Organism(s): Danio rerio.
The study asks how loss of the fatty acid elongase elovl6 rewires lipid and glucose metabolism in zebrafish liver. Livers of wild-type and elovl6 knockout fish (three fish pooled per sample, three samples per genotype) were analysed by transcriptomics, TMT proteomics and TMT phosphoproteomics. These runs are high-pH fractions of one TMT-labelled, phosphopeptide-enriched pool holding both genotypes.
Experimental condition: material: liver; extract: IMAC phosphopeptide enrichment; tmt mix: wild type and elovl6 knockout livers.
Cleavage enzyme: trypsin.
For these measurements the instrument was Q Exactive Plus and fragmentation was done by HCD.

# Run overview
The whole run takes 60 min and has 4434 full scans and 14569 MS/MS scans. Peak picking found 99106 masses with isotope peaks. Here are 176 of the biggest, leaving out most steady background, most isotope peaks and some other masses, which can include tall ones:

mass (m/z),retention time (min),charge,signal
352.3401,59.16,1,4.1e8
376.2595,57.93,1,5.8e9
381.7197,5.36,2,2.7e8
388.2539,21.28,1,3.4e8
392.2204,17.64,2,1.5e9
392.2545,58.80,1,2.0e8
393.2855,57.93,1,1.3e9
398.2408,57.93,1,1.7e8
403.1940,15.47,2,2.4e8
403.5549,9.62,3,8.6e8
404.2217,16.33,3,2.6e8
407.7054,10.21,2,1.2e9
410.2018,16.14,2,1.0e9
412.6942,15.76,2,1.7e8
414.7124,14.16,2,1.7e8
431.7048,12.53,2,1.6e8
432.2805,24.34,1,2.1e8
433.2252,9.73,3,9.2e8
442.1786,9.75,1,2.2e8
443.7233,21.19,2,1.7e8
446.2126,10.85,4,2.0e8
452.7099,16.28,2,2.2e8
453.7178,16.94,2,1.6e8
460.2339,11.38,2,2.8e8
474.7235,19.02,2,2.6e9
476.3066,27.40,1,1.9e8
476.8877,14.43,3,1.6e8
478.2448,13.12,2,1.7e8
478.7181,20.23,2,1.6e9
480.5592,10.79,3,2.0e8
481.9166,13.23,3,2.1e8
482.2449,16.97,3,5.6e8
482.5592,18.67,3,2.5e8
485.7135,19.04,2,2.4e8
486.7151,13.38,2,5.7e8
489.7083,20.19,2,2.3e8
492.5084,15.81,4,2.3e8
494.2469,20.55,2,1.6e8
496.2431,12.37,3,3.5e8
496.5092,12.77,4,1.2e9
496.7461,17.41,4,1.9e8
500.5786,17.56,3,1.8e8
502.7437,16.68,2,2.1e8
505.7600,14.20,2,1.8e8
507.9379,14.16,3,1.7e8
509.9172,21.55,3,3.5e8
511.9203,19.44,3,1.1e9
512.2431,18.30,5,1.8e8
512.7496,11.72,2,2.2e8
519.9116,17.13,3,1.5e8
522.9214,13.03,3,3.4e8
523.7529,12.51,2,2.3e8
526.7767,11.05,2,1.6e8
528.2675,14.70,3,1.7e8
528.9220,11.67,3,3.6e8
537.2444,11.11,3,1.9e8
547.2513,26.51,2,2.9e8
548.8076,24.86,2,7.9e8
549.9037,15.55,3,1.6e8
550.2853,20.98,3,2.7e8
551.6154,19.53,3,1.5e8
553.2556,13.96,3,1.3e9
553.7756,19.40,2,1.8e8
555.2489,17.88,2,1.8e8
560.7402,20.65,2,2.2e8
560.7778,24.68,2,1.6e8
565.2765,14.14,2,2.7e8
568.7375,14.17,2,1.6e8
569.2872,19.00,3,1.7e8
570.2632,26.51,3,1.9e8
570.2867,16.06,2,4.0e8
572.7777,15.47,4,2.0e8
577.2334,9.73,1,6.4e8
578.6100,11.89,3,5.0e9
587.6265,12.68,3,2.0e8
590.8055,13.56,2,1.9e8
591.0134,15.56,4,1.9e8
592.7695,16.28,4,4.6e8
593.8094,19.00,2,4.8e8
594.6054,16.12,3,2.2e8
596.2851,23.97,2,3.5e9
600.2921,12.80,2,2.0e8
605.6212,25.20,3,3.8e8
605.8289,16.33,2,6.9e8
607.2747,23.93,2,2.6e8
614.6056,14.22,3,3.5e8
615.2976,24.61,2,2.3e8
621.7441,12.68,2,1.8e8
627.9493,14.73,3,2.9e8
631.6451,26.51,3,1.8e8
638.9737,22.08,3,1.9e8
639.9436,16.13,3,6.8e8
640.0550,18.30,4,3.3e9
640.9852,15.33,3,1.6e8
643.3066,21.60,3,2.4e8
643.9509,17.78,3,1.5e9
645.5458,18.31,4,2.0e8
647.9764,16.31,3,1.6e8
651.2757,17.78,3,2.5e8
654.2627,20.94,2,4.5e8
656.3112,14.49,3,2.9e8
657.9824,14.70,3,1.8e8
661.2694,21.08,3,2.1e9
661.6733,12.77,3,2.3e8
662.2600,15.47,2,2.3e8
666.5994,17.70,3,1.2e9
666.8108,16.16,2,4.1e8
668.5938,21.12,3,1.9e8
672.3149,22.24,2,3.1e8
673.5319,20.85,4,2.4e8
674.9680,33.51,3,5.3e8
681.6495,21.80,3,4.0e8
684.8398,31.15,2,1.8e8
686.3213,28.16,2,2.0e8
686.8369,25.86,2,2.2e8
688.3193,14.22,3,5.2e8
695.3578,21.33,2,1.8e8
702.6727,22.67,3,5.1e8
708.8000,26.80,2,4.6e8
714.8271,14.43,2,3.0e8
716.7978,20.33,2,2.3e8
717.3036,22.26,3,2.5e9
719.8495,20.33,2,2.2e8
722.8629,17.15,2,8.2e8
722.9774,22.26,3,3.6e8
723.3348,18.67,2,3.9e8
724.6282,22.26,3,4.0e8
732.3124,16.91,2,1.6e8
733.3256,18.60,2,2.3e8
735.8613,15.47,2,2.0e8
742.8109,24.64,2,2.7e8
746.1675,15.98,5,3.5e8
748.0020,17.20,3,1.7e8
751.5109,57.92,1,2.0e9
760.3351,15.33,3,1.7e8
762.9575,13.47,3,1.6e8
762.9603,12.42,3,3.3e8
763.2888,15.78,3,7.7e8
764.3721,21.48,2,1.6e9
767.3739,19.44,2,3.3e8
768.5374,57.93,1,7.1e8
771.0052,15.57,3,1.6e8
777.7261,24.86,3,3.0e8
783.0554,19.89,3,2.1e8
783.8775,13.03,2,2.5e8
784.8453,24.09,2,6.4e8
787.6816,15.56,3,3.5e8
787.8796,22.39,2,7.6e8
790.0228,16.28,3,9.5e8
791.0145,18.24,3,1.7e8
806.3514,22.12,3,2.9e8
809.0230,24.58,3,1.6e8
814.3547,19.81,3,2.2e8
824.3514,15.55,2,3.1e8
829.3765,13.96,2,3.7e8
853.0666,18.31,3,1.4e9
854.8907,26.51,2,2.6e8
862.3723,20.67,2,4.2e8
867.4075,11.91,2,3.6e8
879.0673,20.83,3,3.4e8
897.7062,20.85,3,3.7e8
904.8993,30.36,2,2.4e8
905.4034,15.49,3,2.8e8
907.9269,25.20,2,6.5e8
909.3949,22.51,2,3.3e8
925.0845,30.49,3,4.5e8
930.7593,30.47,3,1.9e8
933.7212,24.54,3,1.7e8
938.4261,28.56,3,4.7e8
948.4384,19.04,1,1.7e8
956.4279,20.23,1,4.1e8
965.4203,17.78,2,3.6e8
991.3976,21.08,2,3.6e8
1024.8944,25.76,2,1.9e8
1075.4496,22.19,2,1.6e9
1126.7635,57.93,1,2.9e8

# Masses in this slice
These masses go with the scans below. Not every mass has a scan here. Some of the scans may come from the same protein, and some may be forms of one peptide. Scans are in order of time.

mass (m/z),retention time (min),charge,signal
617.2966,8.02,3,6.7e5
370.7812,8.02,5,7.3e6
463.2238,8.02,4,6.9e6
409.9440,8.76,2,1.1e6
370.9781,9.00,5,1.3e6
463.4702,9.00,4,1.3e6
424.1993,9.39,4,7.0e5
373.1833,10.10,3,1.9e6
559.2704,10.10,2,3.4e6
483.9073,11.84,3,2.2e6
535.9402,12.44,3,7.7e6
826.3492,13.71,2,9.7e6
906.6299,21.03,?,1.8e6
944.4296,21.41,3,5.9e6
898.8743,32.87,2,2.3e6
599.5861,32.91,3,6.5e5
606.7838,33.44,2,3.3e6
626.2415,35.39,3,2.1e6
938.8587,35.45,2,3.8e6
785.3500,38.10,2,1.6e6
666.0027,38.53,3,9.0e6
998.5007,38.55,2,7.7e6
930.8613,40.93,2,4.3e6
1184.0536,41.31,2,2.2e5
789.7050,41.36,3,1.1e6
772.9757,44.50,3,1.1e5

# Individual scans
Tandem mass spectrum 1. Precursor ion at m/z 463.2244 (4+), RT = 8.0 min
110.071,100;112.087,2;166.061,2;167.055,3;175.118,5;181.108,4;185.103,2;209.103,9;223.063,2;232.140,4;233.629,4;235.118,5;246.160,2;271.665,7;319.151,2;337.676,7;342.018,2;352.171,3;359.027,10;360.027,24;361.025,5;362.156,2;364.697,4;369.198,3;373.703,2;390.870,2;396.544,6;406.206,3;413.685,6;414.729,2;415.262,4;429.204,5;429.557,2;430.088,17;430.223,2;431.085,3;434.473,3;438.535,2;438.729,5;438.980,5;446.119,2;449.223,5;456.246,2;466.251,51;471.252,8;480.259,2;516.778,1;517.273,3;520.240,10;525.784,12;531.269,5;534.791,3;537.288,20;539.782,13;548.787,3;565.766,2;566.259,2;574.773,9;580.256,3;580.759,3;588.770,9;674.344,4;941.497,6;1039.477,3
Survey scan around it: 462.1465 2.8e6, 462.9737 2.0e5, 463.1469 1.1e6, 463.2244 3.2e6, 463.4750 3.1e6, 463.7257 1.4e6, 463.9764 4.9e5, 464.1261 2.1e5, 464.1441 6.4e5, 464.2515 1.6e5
Suggested sequence: (tmt)-RSS(ph)ADVNHHAPHGR (55%); or (tmt)-RS(ph)SADVNHHAPHGR (45%)
Localization is not certain.
Peaks accounted for, assuming the first: 175.118 y1, 232.140 y2, 369.198 y3, 185.103 y3++, 466.251 y4, 233.629 y4++, 537.288 y5, 674.344 y6, 337.676 y6++, 406.206 y7++, 413.685 b5++, 1039.477 b7, 520.240 b7++, 588.770 b8++, 438.535 b9+++, 352.171 y3-NH3, 449.223 y4-NH3, 271.665 b3-H3PO4++, 364.697 b5-H3PO4++, 941.497 b7-H3PO4, 471.252 b7-H3PO4++, 539.782 b8-H3PO4++, 580.256 b8-NH3++, 438.729 p-H3PO4++++, 181.108 int(HA-CO), 209.103 int(HA), 235.118 int(PH), 110.071 immonium H, 112.087 immonium R-NH3, 438.980 p-H3PO4++++ 13C, 580.759 b8-NH3++ 13C

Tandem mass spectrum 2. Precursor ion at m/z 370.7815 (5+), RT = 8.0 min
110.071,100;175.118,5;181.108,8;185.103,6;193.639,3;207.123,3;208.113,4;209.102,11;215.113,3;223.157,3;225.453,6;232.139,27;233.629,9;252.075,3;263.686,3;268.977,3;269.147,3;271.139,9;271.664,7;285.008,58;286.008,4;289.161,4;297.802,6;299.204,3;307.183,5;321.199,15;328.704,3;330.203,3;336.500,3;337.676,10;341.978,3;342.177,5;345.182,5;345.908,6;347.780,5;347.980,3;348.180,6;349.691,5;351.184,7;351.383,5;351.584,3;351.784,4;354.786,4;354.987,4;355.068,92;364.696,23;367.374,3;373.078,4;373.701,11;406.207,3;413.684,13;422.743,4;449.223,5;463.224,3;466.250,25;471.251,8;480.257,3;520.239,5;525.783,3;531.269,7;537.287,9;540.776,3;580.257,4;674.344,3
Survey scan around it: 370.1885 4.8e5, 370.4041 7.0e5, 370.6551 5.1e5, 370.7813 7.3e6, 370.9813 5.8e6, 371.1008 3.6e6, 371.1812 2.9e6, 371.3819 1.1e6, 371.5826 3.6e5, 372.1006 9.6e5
Suggested sequence: (tmt)-RSS(ph)ADVNHHAPHGR (50%); or (tmt)-RS(ph)SADVNHHAPHGR (45%)
Localization is not certain.
Peaks accounted for, assuming the first: 175.118 y1, 232.139 y2, 185.103 y3++, 466.250 y4, 233.629 y4++, 537.287 y5, 269.147 y5++, 674.344 y6, 337.676 y6++, 225.453 y6+++, 406.207 y7++, 271.139 y7+++, 342.177 y9+++, 193.639 b1++, 413.684 b5++, 463.224 b6++, 520.239 b7++, 215.113 y2-NH3, 449.223 y4-NH3, 271.664 b3-H3PO4++, 307.183 b4-H3PO4++, 364.696 b5-H3PO4++, 471.251 b7-H3PO4++, 580.257 b8-NH3++, 351.184 p-H3PO4^5, 367.374 p-NH3^5, 181.108 int(HA-CO), 209.102 int(HA), 110.071 immonium H, 351.383 p-H3PO4^5 13C, 351.584 p-H3PO4^5 13C2, 351.784 p-H3PO4^5 13C3

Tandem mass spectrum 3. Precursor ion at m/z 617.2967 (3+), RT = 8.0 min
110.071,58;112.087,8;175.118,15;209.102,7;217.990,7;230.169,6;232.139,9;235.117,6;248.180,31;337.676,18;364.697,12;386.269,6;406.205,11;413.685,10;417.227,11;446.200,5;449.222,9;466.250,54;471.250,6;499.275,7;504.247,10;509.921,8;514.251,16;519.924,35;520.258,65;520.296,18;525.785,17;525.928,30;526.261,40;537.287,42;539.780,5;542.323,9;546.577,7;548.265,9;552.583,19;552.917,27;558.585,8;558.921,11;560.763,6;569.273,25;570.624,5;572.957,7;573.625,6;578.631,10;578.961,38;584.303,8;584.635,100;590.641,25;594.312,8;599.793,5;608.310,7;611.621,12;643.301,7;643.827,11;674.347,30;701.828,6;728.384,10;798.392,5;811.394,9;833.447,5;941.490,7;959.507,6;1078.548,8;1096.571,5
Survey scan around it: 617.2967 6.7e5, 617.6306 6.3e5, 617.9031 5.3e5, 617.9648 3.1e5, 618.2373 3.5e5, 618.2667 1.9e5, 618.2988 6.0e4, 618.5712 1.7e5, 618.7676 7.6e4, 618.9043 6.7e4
Suggested sequence: (tmt)-RS(ph)SADVNHHAPHGR (55%); or (tmt)-RSS(ph)ADVNHHAPHGR (45%)
Localization is not certain.
Peaks accounted for, assuming the first: 175.118 y1, 232.139 y2, 466.250 y4, 537.287 y5, 674.347 y6, 337.676 y6++, 406.205 y7++, 386.269 b1, 413.685 b5++, 449.222 y4-NH3, 520.258 y5-NH3, 504.247 y9-NH3++, 542.323 b3-H3PO4, 728.384 b5-H3PO4, 364.697 b5-H3PO4++, 941.490 b7-H3PO4, 471.250 b7-H3PO4++, 1078.548 b8-H3PO4, 539.780 b8-H3PO4++, 608.310 b9-H3PO4++, 643.827 b10-H3PO4++, 584.635 p-H3PO4+++, 611.621 p-NH3+++, 209.102 int(HA), 235.117 int(PH), 110.071 immonium H, 112.087 immonium R-NH3, 230.169 intact tag

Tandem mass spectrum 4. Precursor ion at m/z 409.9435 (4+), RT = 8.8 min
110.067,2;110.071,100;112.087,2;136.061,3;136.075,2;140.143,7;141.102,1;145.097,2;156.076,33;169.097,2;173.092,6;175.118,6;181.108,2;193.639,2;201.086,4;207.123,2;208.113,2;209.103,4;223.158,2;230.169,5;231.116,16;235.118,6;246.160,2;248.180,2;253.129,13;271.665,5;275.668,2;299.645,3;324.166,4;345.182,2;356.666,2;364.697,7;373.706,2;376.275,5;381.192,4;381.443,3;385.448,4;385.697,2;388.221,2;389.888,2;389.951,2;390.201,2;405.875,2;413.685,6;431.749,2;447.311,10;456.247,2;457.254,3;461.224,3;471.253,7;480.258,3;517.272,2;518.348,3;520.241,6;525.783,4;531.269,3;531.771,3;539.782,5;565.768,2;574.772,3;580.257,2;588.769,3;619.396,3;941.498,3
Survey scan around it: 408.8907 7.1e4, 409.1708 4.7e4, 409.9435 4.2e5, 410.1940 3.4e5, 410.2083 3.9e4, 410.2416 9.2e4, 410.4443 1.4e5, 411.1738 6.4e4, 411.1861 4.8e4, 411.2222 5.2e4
Suggested sequence: (tmt)-RSS(ph)ADVNHHAPH (55%); or (tmt)-RS(ph)SADVNHHAPH (40%)
Localization is not certain.
Peaks accounted for, assuming the first: 156.076 y1, 253.129 y2, 324.166 y3, 461.224 y4, 231.116 y4++, 299.645 y5++, 356.666 y6++, 193.639 b1++, 413.685 b5++, 520.241 b7++, 588.769 b8++, 235.118 y2-H2O, 271.665 b3-H3PO4++, 364.697 b5-H3PO4++, 941.498 b7-H3PO4, 471.253 b7-H3PO4++, 539.782 b8-H3PO4++, 580.257 b8-NH3++, 385.448 p-H3PO4++++, 141.102 int(AP-CO), 169.097 int(AP), 181.108 int(HA-CO), 209.103 int(HA), 110.071 immonium H, 112.087 immonium R-NH3, 230.169 intact tag, 385.697 p-H3PO4++++ 13C

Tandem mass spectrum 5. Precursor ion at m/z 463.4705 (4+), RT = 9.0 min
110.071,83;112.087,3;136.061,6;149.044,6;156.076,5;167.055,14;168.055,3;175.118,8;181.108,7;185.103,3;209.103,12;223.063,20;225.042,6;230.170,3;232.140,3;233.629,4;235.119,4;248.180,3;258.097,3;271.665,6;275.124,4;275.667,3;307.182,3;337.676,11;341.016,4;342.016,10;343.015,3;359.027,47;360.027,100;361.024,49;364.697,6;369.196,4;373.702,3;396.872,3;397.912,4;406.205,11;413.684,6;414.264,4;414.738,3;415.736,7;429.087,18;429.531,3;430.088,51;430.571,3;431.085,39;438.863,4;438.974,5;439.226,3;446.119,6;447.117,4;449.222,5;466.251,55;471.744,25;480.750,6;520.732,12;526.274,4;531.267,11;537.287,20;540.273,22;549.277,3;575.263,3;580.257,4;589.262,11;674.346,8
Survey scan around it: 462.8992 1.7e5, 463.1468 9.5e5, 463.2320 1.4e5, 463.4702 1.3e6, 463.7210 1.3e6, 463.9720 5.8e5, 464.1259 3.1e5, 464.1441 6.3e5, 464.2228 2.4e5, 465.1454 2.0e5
Suggested sequence: (tmt)-RS(ph)SADVN(deam)HHAPHGR (90%)
Peaks accounted for: 175.118 y1, 232.140 y2, 369.196 y3, 185.103 y3++, 466.251 y4, 233.629 y4++, 537.287 y5, 674.346 y6, 337.676 y6++, 406.205 y7++, 413.684 b5++, 520.732 b7++, 589.262 b8++, 438.863 b9+++, 449.222 y4-NH3, 271.665 b3-H3PO4++, 307.182 b4-H3PO4++, 364.697 b5-H3PO4++, 471.744 b7-H3PO4++, 540.273 b8-H3PO4++, 580.257 b8-H2O++, 438.974 p-H3PO4++++, 110.071 immonium H, 112.087 immonium R-NH3, 230.170 intact tag, 439.226 p-H3PO4++++ 13C

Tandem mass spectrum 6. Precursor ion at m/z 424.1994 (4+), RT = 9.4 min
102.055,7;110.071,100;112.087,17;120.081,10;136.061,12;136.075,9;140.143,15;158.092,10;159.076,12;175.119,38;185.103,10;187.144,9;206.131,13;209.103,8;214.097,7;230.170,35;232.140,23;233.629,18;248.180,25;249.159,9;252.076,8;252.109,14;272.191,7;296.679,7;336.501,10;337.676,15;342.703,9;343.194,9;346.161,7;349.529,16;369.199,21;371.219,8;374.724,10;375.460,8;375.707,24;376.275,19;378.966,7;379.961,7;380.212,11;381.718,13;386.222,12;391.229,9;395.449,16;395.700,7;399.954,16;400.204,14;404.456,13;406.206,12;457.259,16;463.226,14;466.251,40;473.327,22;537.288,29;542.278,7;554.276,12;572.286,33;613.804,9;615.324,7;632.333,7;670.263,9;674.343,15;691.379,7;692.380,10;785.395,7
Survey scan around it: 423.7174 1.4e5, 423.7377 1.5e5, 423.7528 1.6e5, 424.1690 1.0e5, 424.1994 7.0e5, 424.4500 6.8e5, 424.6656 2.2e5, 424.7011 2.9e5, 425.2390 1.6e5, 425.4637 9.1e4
Relative to scan 5, the neutral mass is about 157.08 Da lighter. Shared peaks include scan 5's y3, y3++, y4, y4++, y5, y6, y6++ and y7++.
Suggested sequence: (tmt)-SS(ph)ADVNHHAPHGR (55%); or (tmt)-S(ph)SADVNHHAPHGR (45%)
Localization is not certain.
Peaks accounted for, assuming the first: 175.119 y1, 232.140 y2, 369.199 y3, 185.103 y3++, 466.251 y4, 233.629 y4++, 537.288 y5, 674.343 y6, 337.676 y6++, 406.206 y7++, 463.226 y8++, 670.263 b4, 158.092 y1-NH3, 386.222 b2-H3PO4, 457.259 b3-H3PO4, 572.286 b4-H3PO4, 785.395 b6-H3PO4, 209.103 int(HA), 252.109 int(NH), 346.161 int(HHA), 110.071 immonium H, 112.087 immonium R-NH3, 230.170 intact tag

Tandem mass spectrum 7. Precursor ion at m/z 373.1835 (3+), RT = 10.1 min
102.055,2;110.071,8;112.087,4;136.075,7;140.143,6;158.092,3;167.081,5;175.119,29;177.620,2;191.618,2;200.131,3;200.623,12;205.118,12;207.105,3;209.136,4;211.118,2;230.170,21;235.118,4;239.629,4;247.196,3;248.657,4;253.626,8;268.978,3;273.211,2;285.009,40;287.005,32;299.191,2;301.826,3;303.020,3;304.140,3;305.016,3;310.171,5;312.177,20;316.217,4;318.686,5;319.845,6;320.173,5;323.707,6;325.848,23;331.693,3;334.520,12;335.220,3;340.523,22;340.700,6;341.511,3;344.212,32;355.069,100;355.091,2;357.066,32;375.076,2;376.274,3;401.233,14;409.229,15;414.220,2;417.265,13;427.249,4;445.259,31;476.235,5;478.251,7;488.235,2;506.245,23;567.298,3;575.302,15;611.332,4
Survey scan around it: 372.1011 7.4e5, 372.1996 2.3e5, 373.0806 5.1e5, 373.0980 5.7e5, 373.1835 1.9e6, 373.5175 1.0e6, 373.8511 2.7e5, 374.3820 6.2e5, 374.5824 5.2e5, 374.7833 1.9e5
Suggested sequence: (tmt)-NTPS(ph)PHR (90%)
Peaks accounted for: 175.119 y1, 312.177 y2, 409.229 y3, 205.118 y3++, 344.212 b1, 445.259 b2, 158.092 y1-NH3, 478.251 y4-H3PO4, 239.629 y4-H3PO4++, 575.302 y5-H3PO4, 427.249 b2-H2O, 611.332 b4-H3PO4, 316.217 a1, 417.265 a2, 340.523 p-H3PO4+++, 110.071 immonium H, 112.087 immonium R-NH3, 230.170 intact tag

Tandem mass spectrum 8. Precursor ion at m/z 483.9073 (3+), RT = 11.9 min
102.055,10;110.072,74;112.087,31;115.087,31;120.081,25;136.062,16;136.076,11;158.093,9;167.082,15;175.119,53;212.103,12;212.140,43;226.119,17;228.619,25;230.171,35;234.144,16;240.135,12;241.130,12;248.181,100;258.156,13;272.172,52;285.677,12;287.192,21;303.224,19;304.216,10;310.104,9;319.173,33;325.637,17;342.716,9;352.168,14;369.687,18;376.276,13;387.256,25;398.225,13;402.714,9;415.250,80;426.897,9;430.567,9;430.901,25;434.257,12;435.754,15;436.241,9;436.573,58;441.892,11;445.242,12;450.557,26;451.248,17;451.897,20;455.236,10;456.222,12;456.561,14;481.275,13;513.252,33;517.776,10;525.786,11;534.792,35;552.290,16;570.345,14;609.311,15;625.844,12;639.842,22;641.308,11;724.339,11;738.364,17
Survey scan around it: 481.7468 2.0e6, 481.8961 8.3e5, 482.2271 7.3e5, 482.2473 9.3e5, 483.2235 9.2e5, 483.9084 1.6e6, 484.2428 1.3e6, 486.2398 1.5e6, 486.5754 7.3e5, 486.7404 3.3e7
Suggested sequence: (tmt)-TSLT(ph)PQGHGSR (60%); or (tmt)-TS(ph)LTPQGHGSR (25%); or (tmt)-T(ph)SLTPQGHGSR (10%)
Localization is not certain.
Peaks accounted for, assuming the first: 175.119 y1, 319.173 y3, 228.619 y4++, 513.252 y5, 641.308 y6, 738.364 y7, 369.687 y7++, 158.093 y1-NH3, 303.224 a1, 451.248 p-H3PO4+++, 110.072 immonium H, 112.087 immonium R-NH3, 230.171 intact tag

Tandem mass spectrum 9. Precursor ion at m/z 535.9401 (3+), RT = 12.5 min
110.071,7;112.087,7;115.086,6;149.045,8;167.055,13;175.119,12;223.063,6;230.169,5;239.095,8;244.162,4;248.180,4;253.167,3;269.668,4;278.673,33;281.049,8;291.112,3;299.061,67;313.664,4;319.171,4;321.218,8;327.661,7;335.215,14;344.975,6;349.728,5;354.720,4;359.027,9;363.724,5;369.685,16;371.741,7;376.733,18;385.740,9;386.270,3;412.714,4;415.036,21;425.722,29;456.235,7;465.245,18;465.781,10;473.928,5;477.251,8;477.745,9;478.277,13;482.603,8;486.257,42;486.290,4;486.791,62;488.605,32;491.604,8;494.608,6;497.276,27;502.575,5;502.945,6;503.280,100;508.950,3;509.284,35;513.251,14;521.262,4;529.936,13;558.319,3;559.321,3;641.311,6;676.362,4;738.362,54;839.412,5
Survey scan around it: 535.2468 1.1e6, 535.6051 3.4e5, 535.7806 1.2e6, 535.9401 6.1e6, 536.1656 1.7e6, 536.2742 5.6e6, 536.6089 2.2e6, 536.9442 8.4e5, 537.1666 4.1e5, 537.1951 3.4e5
Suggested sequence: (tmt)-RTS(ph)LTPQGHGSR (85%); or (tmt)-RT(ph)SLTPQGHGSR (15%)
Localization is not certain.
Peaks accounted for, assuming the first: 175.119 y1, 319.171 y3, 456.235 y4, 513.251 y5, 641.311 y6, 738.362 y7, 369.685 y7++, 839.412 y8, 386.270 b1, 244.162 b2++, 327.661 b3++, 278.673 b3-H3PO4++, 335.215 b4-H3PO4++, 385.740 b5-H3PO4++, 425.722 b5-H2O++, 503.280 p-H3PO4+++, 529.936 p-H2O+++, 110.071 immonium H, 112.087 immonium R-NH3, 230.169 intact tag

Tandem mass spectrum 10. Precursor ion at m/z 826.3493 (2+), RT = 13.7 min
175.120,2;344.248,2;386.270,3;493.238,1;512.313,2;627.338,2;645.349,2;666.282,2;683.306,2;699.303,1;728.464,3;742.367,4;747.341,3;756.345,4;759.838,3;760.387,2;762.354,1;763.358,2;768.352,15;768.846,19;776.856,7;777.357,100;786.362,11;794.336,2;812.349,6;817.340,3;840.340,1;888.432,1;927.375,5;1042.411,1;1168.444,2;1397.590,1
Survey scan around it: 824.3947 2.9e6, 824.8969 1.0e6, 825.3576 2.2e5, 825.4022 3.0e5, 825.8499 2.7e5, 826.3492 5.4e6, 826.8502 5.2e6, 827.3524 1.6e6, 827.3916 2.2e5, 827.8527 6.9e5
Suggested sequence: none found

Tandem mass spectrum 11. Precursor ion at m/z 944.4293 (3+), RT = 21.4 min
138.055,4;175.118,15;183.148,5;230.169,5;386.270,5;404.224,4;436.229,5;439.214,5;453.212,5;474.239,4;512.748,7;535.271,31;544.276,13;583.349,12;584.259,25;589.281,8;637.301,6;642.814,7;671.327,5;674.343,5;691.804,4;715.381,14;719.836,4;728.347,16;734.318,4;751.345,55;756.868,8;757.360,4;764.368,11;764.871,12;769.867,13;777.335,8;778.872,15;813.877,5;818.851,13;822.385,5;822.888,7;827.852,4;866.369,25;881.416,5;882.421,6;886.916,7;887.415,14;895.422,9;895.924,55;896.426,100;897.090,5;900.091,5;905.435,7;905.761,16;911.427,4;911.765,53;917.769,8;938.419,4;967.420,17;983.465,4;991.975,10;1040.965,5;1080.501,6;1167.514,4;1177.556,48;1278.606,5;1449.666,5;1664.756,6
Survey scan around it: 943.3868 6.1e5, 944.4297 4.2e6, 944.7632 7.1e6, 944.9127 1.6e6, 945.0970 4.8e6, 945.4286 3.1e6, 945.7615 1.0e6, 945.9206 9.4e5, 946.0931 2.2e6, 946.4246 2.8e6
Suggested sequence: (tmt)-RQS(ph)SHFDSQGNTPLTN(deam)NYGQNR (90%)
Peaks accounted for: 175.118 y1, 474.239 y4, 637.301 y5, 751.345 y6, 866.369 y7, 967.420 y8, 1080.501 y9, 1177.556 y10, 589.281 y10++, 1278.606 y11, 1449.666 y13, 1664.756 y15, 386.270 b1, 453.212 b5++, 1167.514 b7, 584.259 b7++, 691.804 b9++, 777.335 b11++, 827.852 b12++, 1040.965 b16++, 734.318 y6-NH3, 583.349 b3-H3PO4, 404.224 b5-H3PO4++, 535.271 b7-H3PO4++, 642.814 b9-H3PO4++, 671.327 b10-H3PO4++, 728.347 b11-H3PO4++, 778.872 b12-H3PO4++, 818.851 b12-H2O++, 991.975 b16-H3PO4++, 911.765 p-H3PO4+++, 938.419 p-H2O+++, 230.169 intact tag

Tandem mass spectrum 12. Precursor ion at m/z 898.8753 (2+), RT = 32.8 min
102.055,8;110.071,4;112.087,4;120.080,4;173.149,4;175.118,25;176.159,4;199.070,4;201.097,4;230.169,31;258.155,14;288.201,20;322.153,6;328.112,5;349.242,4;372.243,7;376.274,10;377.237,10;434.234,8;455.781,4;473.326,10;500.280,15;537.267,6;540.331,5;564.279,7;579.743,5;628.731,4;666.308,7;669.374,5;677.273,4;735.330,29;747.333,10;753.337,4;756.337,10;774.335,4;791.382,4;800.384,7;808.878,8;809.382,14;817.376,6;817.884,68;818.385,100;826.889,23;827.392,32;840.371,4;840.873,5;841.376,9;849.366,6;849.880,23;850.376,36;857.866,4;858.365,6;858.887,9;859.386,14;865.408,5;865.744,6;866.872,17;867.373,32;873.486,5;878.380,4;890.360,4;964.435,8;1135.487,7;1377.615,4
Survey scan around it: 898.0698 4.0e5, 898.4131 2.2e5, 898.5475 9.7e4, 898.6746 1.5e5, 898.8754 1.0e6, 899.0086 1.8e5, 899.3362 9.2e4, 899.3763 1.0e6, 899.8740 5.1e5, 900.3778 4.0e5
Suggested sequence: (tmt)-FC(cam)ES(ph)PTSDLEM(ox)R (90%); or (tmt)-FC(cam)ESPTS(ph)DLEM(ox)R (5%)
Localization is not certain.
Peaks accounted for, assuming the first: 175.118 y1, 322.153 y2, 564.279 y4, 964.435 y8, 377.237 b1, 537.267 b2, 666.308 b3, 258.155 y2-CH4SO, 500.280 y4-CH4SO, 849.366 y7-H2O, 735.330 b4-H3PO4, 1135.487 b8-H3PO4, 1377.615 b10-H3PO4, 349.242 a1, 849.880 p-H3PO4++, 866.872 p-CH4SO++, 890.360 p-NH3++, 102.055 immonium E, 112.087 immonium R-NH3, 120.080 immonium F, 230.169 intact tag, 850.376 p-H3PO4++ 13C, 867.373 p-CH4SO++ 13C

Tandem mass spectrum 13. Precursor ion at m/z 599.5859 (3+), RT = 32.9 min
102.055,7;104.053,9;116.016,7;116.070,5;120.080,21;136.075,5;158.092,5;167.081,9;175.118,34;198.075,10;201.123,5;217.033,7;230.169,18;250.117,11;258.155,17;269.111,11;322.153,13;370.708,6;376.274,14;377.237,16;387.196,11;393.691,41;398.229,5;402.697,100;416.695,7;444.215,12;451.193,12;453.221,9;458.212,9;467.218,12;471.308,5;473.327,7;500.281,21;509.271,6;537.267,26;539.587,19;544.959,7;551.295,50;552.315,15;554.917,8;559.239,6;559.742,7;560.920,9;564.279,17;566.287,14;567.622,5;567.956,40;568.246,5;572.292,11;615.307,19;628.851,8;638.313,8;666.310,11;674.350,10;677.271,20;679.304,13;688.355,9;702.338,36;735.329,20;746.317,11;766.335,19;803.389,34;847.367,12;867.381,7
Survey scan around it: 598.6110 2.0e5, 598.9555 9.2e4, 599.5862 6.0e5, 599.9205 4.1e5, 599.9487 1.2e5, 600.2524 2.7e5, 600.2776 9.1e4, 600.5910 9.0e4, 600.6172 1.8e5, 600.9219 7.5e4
Same neutral mass as scan 12, at another charge and at about the same time. The peaks in common include that scan's b1, b2, b3, y1, y2 and y4.
Suggested sequence: (tmt)-FC(cam)ES(ph)PTSDLEM(ox)R (99%)
Peaks accounted for: 175.118 y1, 322.153 y2, 451.193 y3, 564.279 y4, 679.304 y5, 766.335 y6, 867.381 y7, 377.237 b1, 537.267 b2, 666.310 b3, 158.092 y1-NH3, 258.155 y2-CH4SO, 387.196 y3-CH4SO, 500.281 y4-CH4SO, 615.307 y5-CH4SO, 702.338 y6-CH4SO, 803.389 y7-CH4SO, 735.329 b4-H3PO4, 509.271 a2, 638.313 a3, 102.055 immonium E, 104.053 immonium M, 120.080 immonium F, 230.169 intact tag

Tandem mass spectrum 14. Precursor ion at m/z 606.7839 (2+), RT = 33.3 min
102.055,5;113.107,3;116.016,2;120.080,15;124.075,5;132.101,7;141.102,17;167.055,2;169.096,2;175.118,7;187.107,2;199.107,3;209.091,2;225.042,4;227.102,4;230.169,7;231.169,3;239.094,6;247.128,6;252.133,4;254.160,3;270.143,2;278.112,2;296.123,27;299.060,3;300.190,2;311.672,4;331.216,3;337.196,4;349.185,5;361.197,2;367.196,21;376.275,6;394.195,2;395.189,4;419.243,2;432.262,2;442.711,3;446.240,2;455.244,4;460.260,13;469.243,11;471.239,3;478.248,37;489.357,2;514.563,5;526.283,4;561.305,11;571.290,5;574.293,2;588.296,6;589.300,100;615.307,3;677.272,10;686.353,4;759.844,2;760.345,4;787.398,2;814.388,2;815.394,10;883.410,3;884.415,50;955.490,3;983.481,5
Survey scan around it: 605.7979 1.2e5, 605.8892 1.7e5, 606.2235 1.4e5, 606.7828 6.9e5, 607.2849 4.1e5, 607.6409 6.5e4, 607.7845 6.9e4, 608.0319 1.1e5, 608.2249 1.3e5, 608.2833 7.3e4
Suggested sequence: (tmt)-TEEPES(ph)VI (99%)
Peaks accounted for: 132.101 y1, 231.169 y2, 331.216 b1, 460.260 b2, 589.300 b3, 686.353 b4, 815.394 b5, 300.190 y3-H3PO4, 526.283 y5-H3PO4, 571.290 b3-H2O, 884.415 b6-H3PO4, 983.481 b7-H3PO4, 432.262 a2, 561.305 a3, 787.398 a5, 199.107 int(EP-CO), 209.091 int(EP-H2O), 227.102 int(EP), 102.055 immonium E, 230.169 intact tag

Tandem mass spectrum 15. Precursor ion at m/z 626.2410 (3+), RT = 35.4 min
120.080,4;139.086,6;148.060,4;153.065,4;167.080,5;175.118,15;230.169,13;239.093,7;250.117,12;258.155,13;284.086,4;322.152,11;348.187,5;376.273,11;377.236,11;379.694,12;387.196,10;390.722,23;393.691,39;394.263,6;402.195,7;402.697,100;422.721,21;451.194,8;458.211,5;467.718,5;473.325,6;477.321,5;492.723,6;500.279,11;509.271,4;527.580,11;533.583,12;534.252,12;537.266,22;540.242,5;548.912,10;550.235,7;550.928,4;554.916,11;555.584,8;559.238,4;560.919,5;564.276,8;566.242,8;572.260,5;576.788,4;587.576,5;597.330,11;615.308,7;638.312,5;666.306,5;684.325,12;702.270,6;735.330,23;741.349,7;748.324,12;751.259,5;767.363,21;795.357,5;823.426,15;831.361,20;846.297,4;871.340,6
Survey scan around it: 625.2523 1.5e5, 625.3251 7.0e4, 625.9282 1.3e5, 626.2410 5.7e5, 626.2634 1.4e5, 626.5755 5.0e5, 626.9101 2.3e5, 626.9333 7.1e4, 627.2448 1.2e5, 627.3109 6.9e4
Compared with scan 12, this peptide measures about 79.97 Da heavier. Recurring here: that scan's b1, b2, b3, y1, y2 and y4.
Suggested sequence: (tmt)-FC(cam)ES(ph)PTS(ph)DLEM(ox)R (90%); or (tmt)-FC(cam)ESPT(ph)S(ph)DLEM(ox)R (5%)
Localization is not certain.
Peaks accounted for, assuming the first: 175.118 y1, 322.152 y2, 451.194 y3, 564.276 y4, 846.297 y6, 377.236 b1, 537.266 b2, 666.306 b3, 258.155 y2-CH4SO, 153.065 y2-NH3++, 387.196 y3-CH4SO, 500.279 y4-CH4SO, 615.308 y5-CH4SO, 748.324 y6-H3PO4, 735.330 b4-H3PO4, 509.271 a2, 638.312 a3, 120.080 immonium F, 230.169 intact tag

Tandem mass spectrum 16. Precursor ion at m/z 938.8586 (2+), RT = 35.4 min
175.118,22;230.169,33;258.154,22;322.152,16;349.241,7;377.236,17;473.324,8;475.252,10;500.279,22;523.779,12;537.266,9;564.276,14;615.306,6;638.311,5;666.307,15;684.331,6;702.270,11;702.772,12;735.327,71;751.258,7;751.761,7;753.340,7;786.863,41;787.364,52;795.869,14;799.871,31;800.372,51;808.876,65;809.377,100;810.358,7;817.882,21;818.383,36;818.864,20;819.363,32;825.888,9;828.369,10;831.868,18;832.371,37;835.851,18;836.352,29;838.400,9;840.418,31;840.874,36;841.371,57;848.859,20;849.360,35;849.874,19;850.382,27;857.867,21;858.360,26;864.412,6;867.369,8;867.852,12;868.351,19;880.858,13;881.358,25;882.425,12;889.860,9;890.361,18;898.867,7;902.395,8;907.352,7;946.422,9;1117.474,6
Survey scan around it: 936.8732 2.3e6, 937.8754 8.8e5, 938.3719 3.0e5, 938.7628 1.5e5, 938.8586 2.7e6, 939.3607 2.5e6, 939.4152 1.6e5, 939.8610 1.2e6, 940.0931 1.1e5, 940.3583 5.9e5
Same neutral mass as scan 15, at another charge and at about the same time. Recurring here: that scan's b1, b2, b3, y1, y2 and y4.
Suggested sequence: (tmt)-FC(cam)ES(ph)PTS(ph)DLEM(ox)R (65%); or (tmt)-FC(cam)ES(ph)PT(ph)SDLEM(ox)R (35%)
Localization is not certain.
Peaks accounted for, assuming the first: 175.118 y1, 322.152 y2, 564.276 y4, 377.236 b1, 537.266 b2, 666.307 b3, 258.154 y2-CH4SO, 500.279 y4-CH4SO, 615.306 y5-CH4SO, 946.422 y8-H3PO4, 735.327 b4-H3PO4, 349.241 a1, 638.311 a3, 889.860 p-H3PO4++, 230.169 intact tag, 890.361 p-H3PO4++ 13C

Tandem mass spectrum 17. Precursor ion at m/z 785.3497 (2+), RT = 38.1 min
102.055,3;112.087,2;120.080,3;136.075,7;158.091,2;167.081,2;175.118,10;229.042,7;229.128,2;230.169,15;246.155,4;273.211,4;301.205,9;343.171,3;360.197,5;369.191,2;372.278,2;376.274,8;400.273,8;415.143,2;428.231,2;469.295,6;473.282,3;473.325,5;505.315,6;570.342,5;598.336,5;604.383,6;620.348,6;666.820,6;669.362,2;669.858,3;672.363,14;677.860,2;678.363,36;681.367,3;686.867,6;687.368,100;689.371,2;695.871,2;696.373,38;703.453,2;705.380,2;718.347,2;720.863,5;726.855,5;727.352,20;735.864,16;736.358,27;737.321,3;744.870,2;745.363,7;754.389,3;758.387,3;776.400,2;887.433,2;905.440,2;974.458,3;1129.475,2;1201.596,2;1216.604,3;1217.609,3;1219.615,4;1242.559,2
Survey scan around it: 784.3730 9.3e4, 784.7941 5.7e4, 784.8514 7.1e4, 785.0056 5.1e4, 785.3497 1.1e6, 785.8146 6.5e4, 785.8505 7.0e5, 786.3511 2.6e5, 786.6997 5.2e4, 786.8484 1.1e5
Suggested sequence: (tmt)-AVS(ph)ESS(ph)FLNAR (80%); or (tmt)-AVS(ph)ES(ph)SFLNAR (20%)
Localization is not certain.
Peaks accounted for, assuming the first: 175.118 y1, 246.155 y2, 360.197 y3, 473.282 y4, 620.348 y5, 301.205 b1, 400.273 b2, 158.091 y1-NH3, 229.128 y2-NH3, 343.171 y3-NH3, 689.371 y6-H3PO4, 776.400 y7-H3PO4, 905.440 y8-H3PO4, 469.295 b3-H3PO4, 598.336 b4-H3PO4, 273.211 a1, 372.278 a2, 736.358 p-H3PO4++, 102.055 immonium E, 112.087 immonium R-NH3, 120.080 immonium F, 230.169 intact tag

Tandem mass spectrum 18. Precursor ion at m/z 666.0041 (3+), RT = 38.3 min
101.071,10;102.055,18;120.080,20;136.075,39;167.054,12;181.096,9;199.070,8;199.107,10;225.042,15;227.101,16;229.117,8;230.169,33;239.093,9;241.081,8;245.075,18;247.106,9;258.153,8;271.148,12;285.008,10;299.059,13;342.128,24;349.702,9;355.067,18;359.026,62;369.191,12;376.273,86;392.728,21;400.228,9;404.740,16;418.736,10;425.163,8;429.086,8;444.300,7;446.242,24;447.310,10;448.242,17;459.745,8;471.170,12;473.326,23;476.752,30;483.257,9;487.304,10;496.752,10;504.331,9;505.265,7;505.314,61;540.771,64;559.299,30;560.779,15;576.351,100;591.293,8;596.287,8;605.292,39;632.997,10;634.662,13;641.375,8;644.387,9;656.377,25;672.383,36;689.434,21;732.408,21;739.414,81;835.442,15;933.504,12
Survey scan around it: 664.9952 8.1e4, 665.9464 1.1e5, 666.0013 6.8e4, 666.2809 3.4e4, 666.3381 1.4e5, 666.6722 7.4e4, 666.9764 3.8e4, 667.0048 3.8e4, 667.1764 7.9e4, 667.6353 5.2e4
Suggested sequence: (tmt)-DTPLT(ph)PEDELAEK(tmt) (99%)
Peaks accounted for: 376.273 y1, 505.314 y2, 576.351 y3, 689.434 y4, 933.504 y6, 446.242 b2, 656.377 b4, 487.304 y2-H2O, 739.414 b5-H3PO4, 342.128 int(PED), 471.170 int(PEDE), 102.055 immonium E, 230.169 intact tag

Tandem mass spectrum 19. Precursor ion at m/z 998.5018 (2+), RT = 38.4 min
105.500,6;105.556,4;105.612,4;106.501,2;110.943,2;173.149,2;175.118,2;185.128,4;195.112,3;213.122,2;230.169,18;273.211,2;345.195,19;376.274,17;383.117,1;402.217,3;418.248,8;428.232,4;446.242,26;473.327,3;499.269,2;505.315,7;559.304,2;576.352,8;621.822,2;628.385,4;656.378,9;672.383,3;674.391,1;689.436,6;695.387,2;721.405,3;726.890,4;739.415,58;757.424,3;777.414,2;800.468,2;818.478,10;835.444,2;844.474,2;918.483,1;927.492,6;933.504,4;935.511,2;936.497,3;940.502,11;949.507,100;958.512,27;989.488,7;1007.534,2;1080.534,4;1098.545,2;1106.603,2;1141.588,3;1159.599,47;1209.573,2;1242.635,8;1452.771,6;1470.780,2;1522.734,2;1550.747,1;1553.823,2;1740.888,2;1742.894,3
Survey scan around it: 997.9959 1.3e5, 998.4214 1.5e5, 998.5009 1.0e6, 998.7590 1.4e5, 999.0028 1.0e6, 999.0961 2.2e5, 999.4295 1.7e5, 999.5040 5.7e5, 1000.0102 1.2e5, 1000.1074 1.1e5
Same neutral mass as scan 18, in a different charge state and at about the same time. Shared peaks include scan 18's b2, b4, y1, y2, y3, y4 and y6.
Suggested sequence: (tmt)-DTPLT(ph)PEDELAEK(tmt) (99%)
Peaks accounted for: 376.274 y1, 505.315 y2, 576.352 y3, 689.436 y4, 818.478 y5, 933.504 y6, 1159.599 y8, 1550.747 y11, 345.195 b1, 446.242 b2, 656.378 b4, 800.468 y5-H2O, 1141.588 y8-H2O, 1242.635 y9-H3PO4, 621.822 y9-H3PO4++, 1452.771 y11-H3PO4, 726.890 y11-H3PO4++, 1553.823 y12-H3PO4, 777.414 y12-H3PO4++, 428.232 b2-H2O, 739.415 b5-H3PO4, 1080.534 b8-H3PO4, 1209.573 b9-H3PO4, 1522.734 b12-H3PO4, 418.248 a2, 628.385 a4, 949.507 p-H3PO4++, 989.488 p-H2O++, 185.128 int(LA), 230.169 intact tag

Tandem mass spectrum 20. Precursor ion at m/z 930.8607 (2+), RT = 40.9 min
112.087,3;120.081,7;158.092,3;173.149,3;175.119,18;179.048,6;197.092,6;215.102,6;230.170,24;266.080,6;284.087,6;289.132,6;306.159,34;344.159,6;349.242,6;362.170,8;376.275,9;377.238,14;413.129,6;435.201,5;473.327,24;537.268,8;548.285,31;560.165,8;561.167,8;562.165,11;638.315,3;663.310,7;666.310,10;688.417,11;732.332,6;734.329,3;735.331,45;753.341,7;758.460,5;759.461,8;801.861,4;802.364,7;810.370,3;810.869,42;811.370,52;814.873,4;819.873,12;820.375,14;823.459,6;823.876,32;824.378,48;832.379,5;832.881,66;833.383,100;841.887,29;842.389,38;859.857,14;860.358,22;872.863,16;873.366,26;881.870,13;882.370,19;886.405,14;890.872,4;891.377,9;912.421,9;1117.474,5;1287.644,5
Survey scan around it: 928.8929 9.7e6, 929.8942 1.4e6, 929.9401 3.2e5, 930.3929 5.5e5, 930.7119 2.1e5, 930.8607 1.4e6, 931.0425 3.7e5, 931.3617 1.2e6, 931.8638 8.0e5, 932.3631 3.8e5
Against scan 15, the neutral mass is about 15.99 Da lighter. The peaks in common include scan 15's b1, b2, b3 and y1. Shifted by that mass: that scan's y2 to 306.159, y3 to 435.201, y4 to 548.285.
Suggested sequence: (tmt)-FC(cam)ES(ph)PTS(ph)DLEMR (85%); or (tmt)-FC(cam)ESPT(ph)S(ph)DLEMR (10%)
Localization is not certain.
Peaks accounted for, assuming the first: 175.119 y1, 306.159 y2, 435.201 y3, 548.285 y4, 663.310 y5, 377.238 b1, 537.268 b2, 666.310 b3, 158.092 y1-NH3, 289.132 y2-NH3, 732.332 y6-H3PO4, 833.383 y7-H3PO4, 735.331 b4-H3PO4, 832.379 b5-H3PO4, 349.242 a1, 638.315 a3, 881.870 p-H3PO4++, 112.087 immonium R-NH3, 120.081 immonium F, 230.170 intact tag, 882.370 p-H3PO4++ 13C

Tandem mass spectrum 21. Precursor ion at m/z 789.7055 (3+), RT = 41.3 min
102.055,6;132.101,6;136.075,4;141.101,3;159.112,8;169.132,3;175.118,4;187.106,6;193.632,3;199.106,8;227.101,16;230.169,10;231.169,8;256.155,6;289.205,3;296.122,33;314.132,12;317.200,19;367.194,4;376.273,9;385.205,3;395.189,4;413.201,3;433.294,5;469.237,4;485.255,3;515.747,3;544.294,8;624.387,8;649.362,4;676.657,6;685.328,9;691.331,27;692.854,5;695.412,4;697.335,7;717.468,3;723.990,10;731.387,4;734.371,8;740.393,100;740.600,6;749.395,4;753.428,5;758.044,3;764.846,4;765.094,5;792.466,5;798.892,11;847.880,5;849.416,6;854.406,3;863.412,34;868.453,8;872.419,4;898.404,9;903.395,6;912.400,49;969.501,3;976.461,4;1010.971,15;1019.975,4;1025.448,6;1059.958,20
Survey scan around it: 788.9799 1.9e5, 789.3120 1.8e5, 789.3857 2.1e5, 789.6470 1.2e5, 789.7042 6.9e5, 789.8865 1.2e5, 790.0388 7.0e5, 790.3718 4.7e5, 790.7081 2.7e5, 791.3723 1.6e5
Suggested sequence: (tmt)-SPPLEDTVC(cam)RT(ph)EEPESVI (98%)
Peaks accounted for: 132.101 y1, 231.169 y2, 544.294 y5, 317.200 b1, 624.387 b4, 753.428 b5, 868.453 b6, 969.501 b7, 692.854 b10++, 847.880 b12++, 912.400 b13++, 1025.448 b15++, 734.371 b11-H3PO4++, 798.892 b12-H3PO4++, 863.412 b13-H3PO4++, 903.395 b13-H2O++, 976.461 b15-H3PO4++, 1019.975 b16-H3PO4++, 1059.958 b16-H2O++, 289.205 a1, 296.122 int(PES-H2O), 314.132 int(PES), 413.201 int(PESV), 102.055 immonium E, 230.169 intact tag

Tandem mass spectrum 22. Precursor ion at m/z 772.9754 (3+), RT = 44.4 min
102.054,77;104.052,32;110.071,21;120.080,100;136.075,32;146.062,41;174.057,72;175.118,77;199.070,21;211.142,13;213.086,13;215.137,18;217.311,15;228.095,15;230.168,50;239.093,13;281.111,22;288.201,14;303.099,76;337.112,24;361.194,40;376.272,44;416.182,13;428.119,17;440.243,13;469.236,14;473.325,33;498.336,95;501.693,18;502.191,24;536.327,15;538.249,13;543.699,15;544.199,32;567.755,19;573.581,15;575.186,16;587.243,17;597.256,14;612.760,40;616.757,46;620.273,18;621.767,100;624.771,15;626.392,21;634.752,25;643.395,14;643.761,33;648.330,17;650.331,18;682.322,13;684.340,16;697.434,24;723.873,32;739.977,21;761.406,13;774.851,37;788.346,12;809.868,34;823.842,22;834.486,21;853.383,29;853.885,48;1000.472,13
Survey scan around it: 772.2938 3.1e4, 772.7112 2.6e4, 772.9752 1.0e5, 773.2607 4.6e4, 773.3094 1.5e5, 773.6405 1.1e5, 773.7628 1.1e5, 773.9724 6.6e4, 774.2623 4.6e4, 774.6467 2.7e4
Suggested sequence: (ac)-MELSAS(ph)DSES(ph)EDHAQPLLR (20%); or (ac)-MELS(ph)ASDSES(ph)EDHAQPLLR (20%); or (ac)-MELS(ph)ASDS(ph)ESEDHAQPLLR (20%); or (ac)-MELSAS(ph)DS(ph)ESEDHAQPLLR (20%)
Localization is not certain.
Peaks accounted for, assuming the first: 175.118 y1, 288.201 y2, 498.336 y4, 626.392 y5, 697.434 y6, 834.486 y7, 174.057 b1, 303.099 b2, 416.182 b3, 682.322 y12-H3PO4++, 146.062 a1, 102.054 immonium E, 104.052 immonium M, 110.071 immonium H

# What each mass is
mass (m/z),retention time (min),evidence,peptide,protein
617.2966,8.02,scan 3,(tmt)-RS(ph)SADVNHHAPHGR (site uncertain),fnbp1l
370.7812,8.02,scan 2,(tmt)-RSS(ph)ADVNHHAPHGR (site uncertain),fnbp1l
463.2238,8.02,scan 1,(tmt)-RSS(ph)ADVNHHAPHGR (site uncertain),fnbp1l
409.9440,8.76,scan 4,(tmt)-RSS(ph)ADVNHHAPH (site uncertain),fnbp1l
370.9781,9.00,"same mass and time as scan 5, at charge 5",(tmt)-RS(ph)SADVN(deam)HHAPHGR,fnbp1l
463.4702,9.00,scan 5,(tmt)-RS(ph)SADVN(deam)HHAPHGR,fnbp1l
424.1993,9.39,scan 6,(tmt)-SS(ph)ADVNHHAPHGR (site uncertain),fnbp1l
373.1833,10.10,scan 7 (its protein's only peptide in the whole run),(tmt)-NTPS(ph)PHR,tcp11l1 (rests on one peptide)
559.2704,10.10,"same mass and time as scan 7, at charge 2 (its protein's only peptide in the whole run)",(tmt)-NTPS(ph)PHR,tcp11l1 (rests on one peptide)
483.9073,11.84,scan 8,(tmt)-TSLT(ph)PQGHGSR (site uncertain),nedd4a
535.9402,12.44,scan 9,(tmt)-RTS(ph)LTPQGHGSR (site uncertain),nedd4a
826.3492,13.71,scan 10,unlabelled,-
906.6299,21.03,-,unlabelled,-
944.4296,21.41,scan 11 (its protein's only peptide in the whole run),(tmt)-RQS(ph)SHFDSQGNTPLTN(deam)NYGQNR,fnbp1a (rests on one peptide)
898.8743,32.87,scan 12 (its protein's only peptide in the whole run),(tmt)-FC(cam)ES(ph)PTSDLEM(ox)R (site uncertain),znf609b (rests on one peptide)
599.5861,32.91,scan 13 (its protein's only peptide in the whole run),(tmt)-FC(cam)ES(ph)PTSDLEM(ox)R,znf609b (rests on one peptide)
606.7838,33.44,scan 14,(tmt)-TEEPES(ph)VI,slc16a10
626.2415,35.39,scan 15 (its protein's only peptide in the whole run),(tmt)-FC(cam)ES(ph)PTS(ph)DLEM(ox)R (site uncertain),znf609b (rests on one peptide)
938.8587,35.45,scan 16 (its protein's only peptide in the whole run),(tmt)-FC(cam)ES(ph)PTS(ph)DLEM(ox)R (site uncertain),znf609b (rests on one peptide)
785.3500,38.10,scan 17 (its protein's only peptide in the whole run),(tmt)-AVS(ph)ESS(ph)FLNAR (site uncertain),fnbp1a (rests on one peptide)
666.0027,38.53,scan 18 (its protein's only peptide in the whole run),(tmt)-DTPLT(ph)PEDELAEK(tmt),eif3ja (rests on one peptide)
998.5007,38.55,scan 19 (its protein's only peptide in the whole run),(tmt)-DTPLT(ph)PEDELAEK(tmt),eif3ja (rests on one peptide)
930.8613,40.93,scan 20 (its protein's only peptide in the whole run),(tmt)-FC(cam)ES(ph)PTS(ph)DLEMR (site uncertain),znf609b (rests on one peptide)
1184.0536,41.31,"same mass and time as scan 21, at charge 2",(tmt)-SPPLEDTVC(cam)RT(ph)EEPESVI,slc16a10
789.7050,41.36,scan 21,(tmt)-SPPLEDTVC(cam)RT(ph)EEPESVI,slc16a10
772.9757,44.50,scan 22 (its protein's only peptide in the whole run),(ac)-MELSAS(ph)DSES(ph)EDHAQPLLR (site uncertain),slc17a5 (rests on one peptide)

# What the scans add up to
- Scans 1, 2, 3, 4, 5 and 6: 3 peptides of Formin-binding protein 1-like (fnbp1l, A0A0R4IAX0). These scans cover residues 478-491 of its 599 residues.
- Scans 8 and 9: 2 peptides of E3 ubiquitin-protein ligase NEDD4 isoform X1 (nedd4a, A0AC58HW90). These scans cover residues 639-650 of its 1236 residues.
- Scans 11 and 17: 2 peptides of Formin-binding protein 1a isoform X1 (fnbp1a, A0A8M3B4Q2). These scans cover residues 316-326 and 512-533 of its 641 residues.
- Scans 14 and 21: 2 peptides of Monocarboxylate transporter 10 (slc16a10, A1L1W9). These scans cover residues 488-505 of its 505 residues.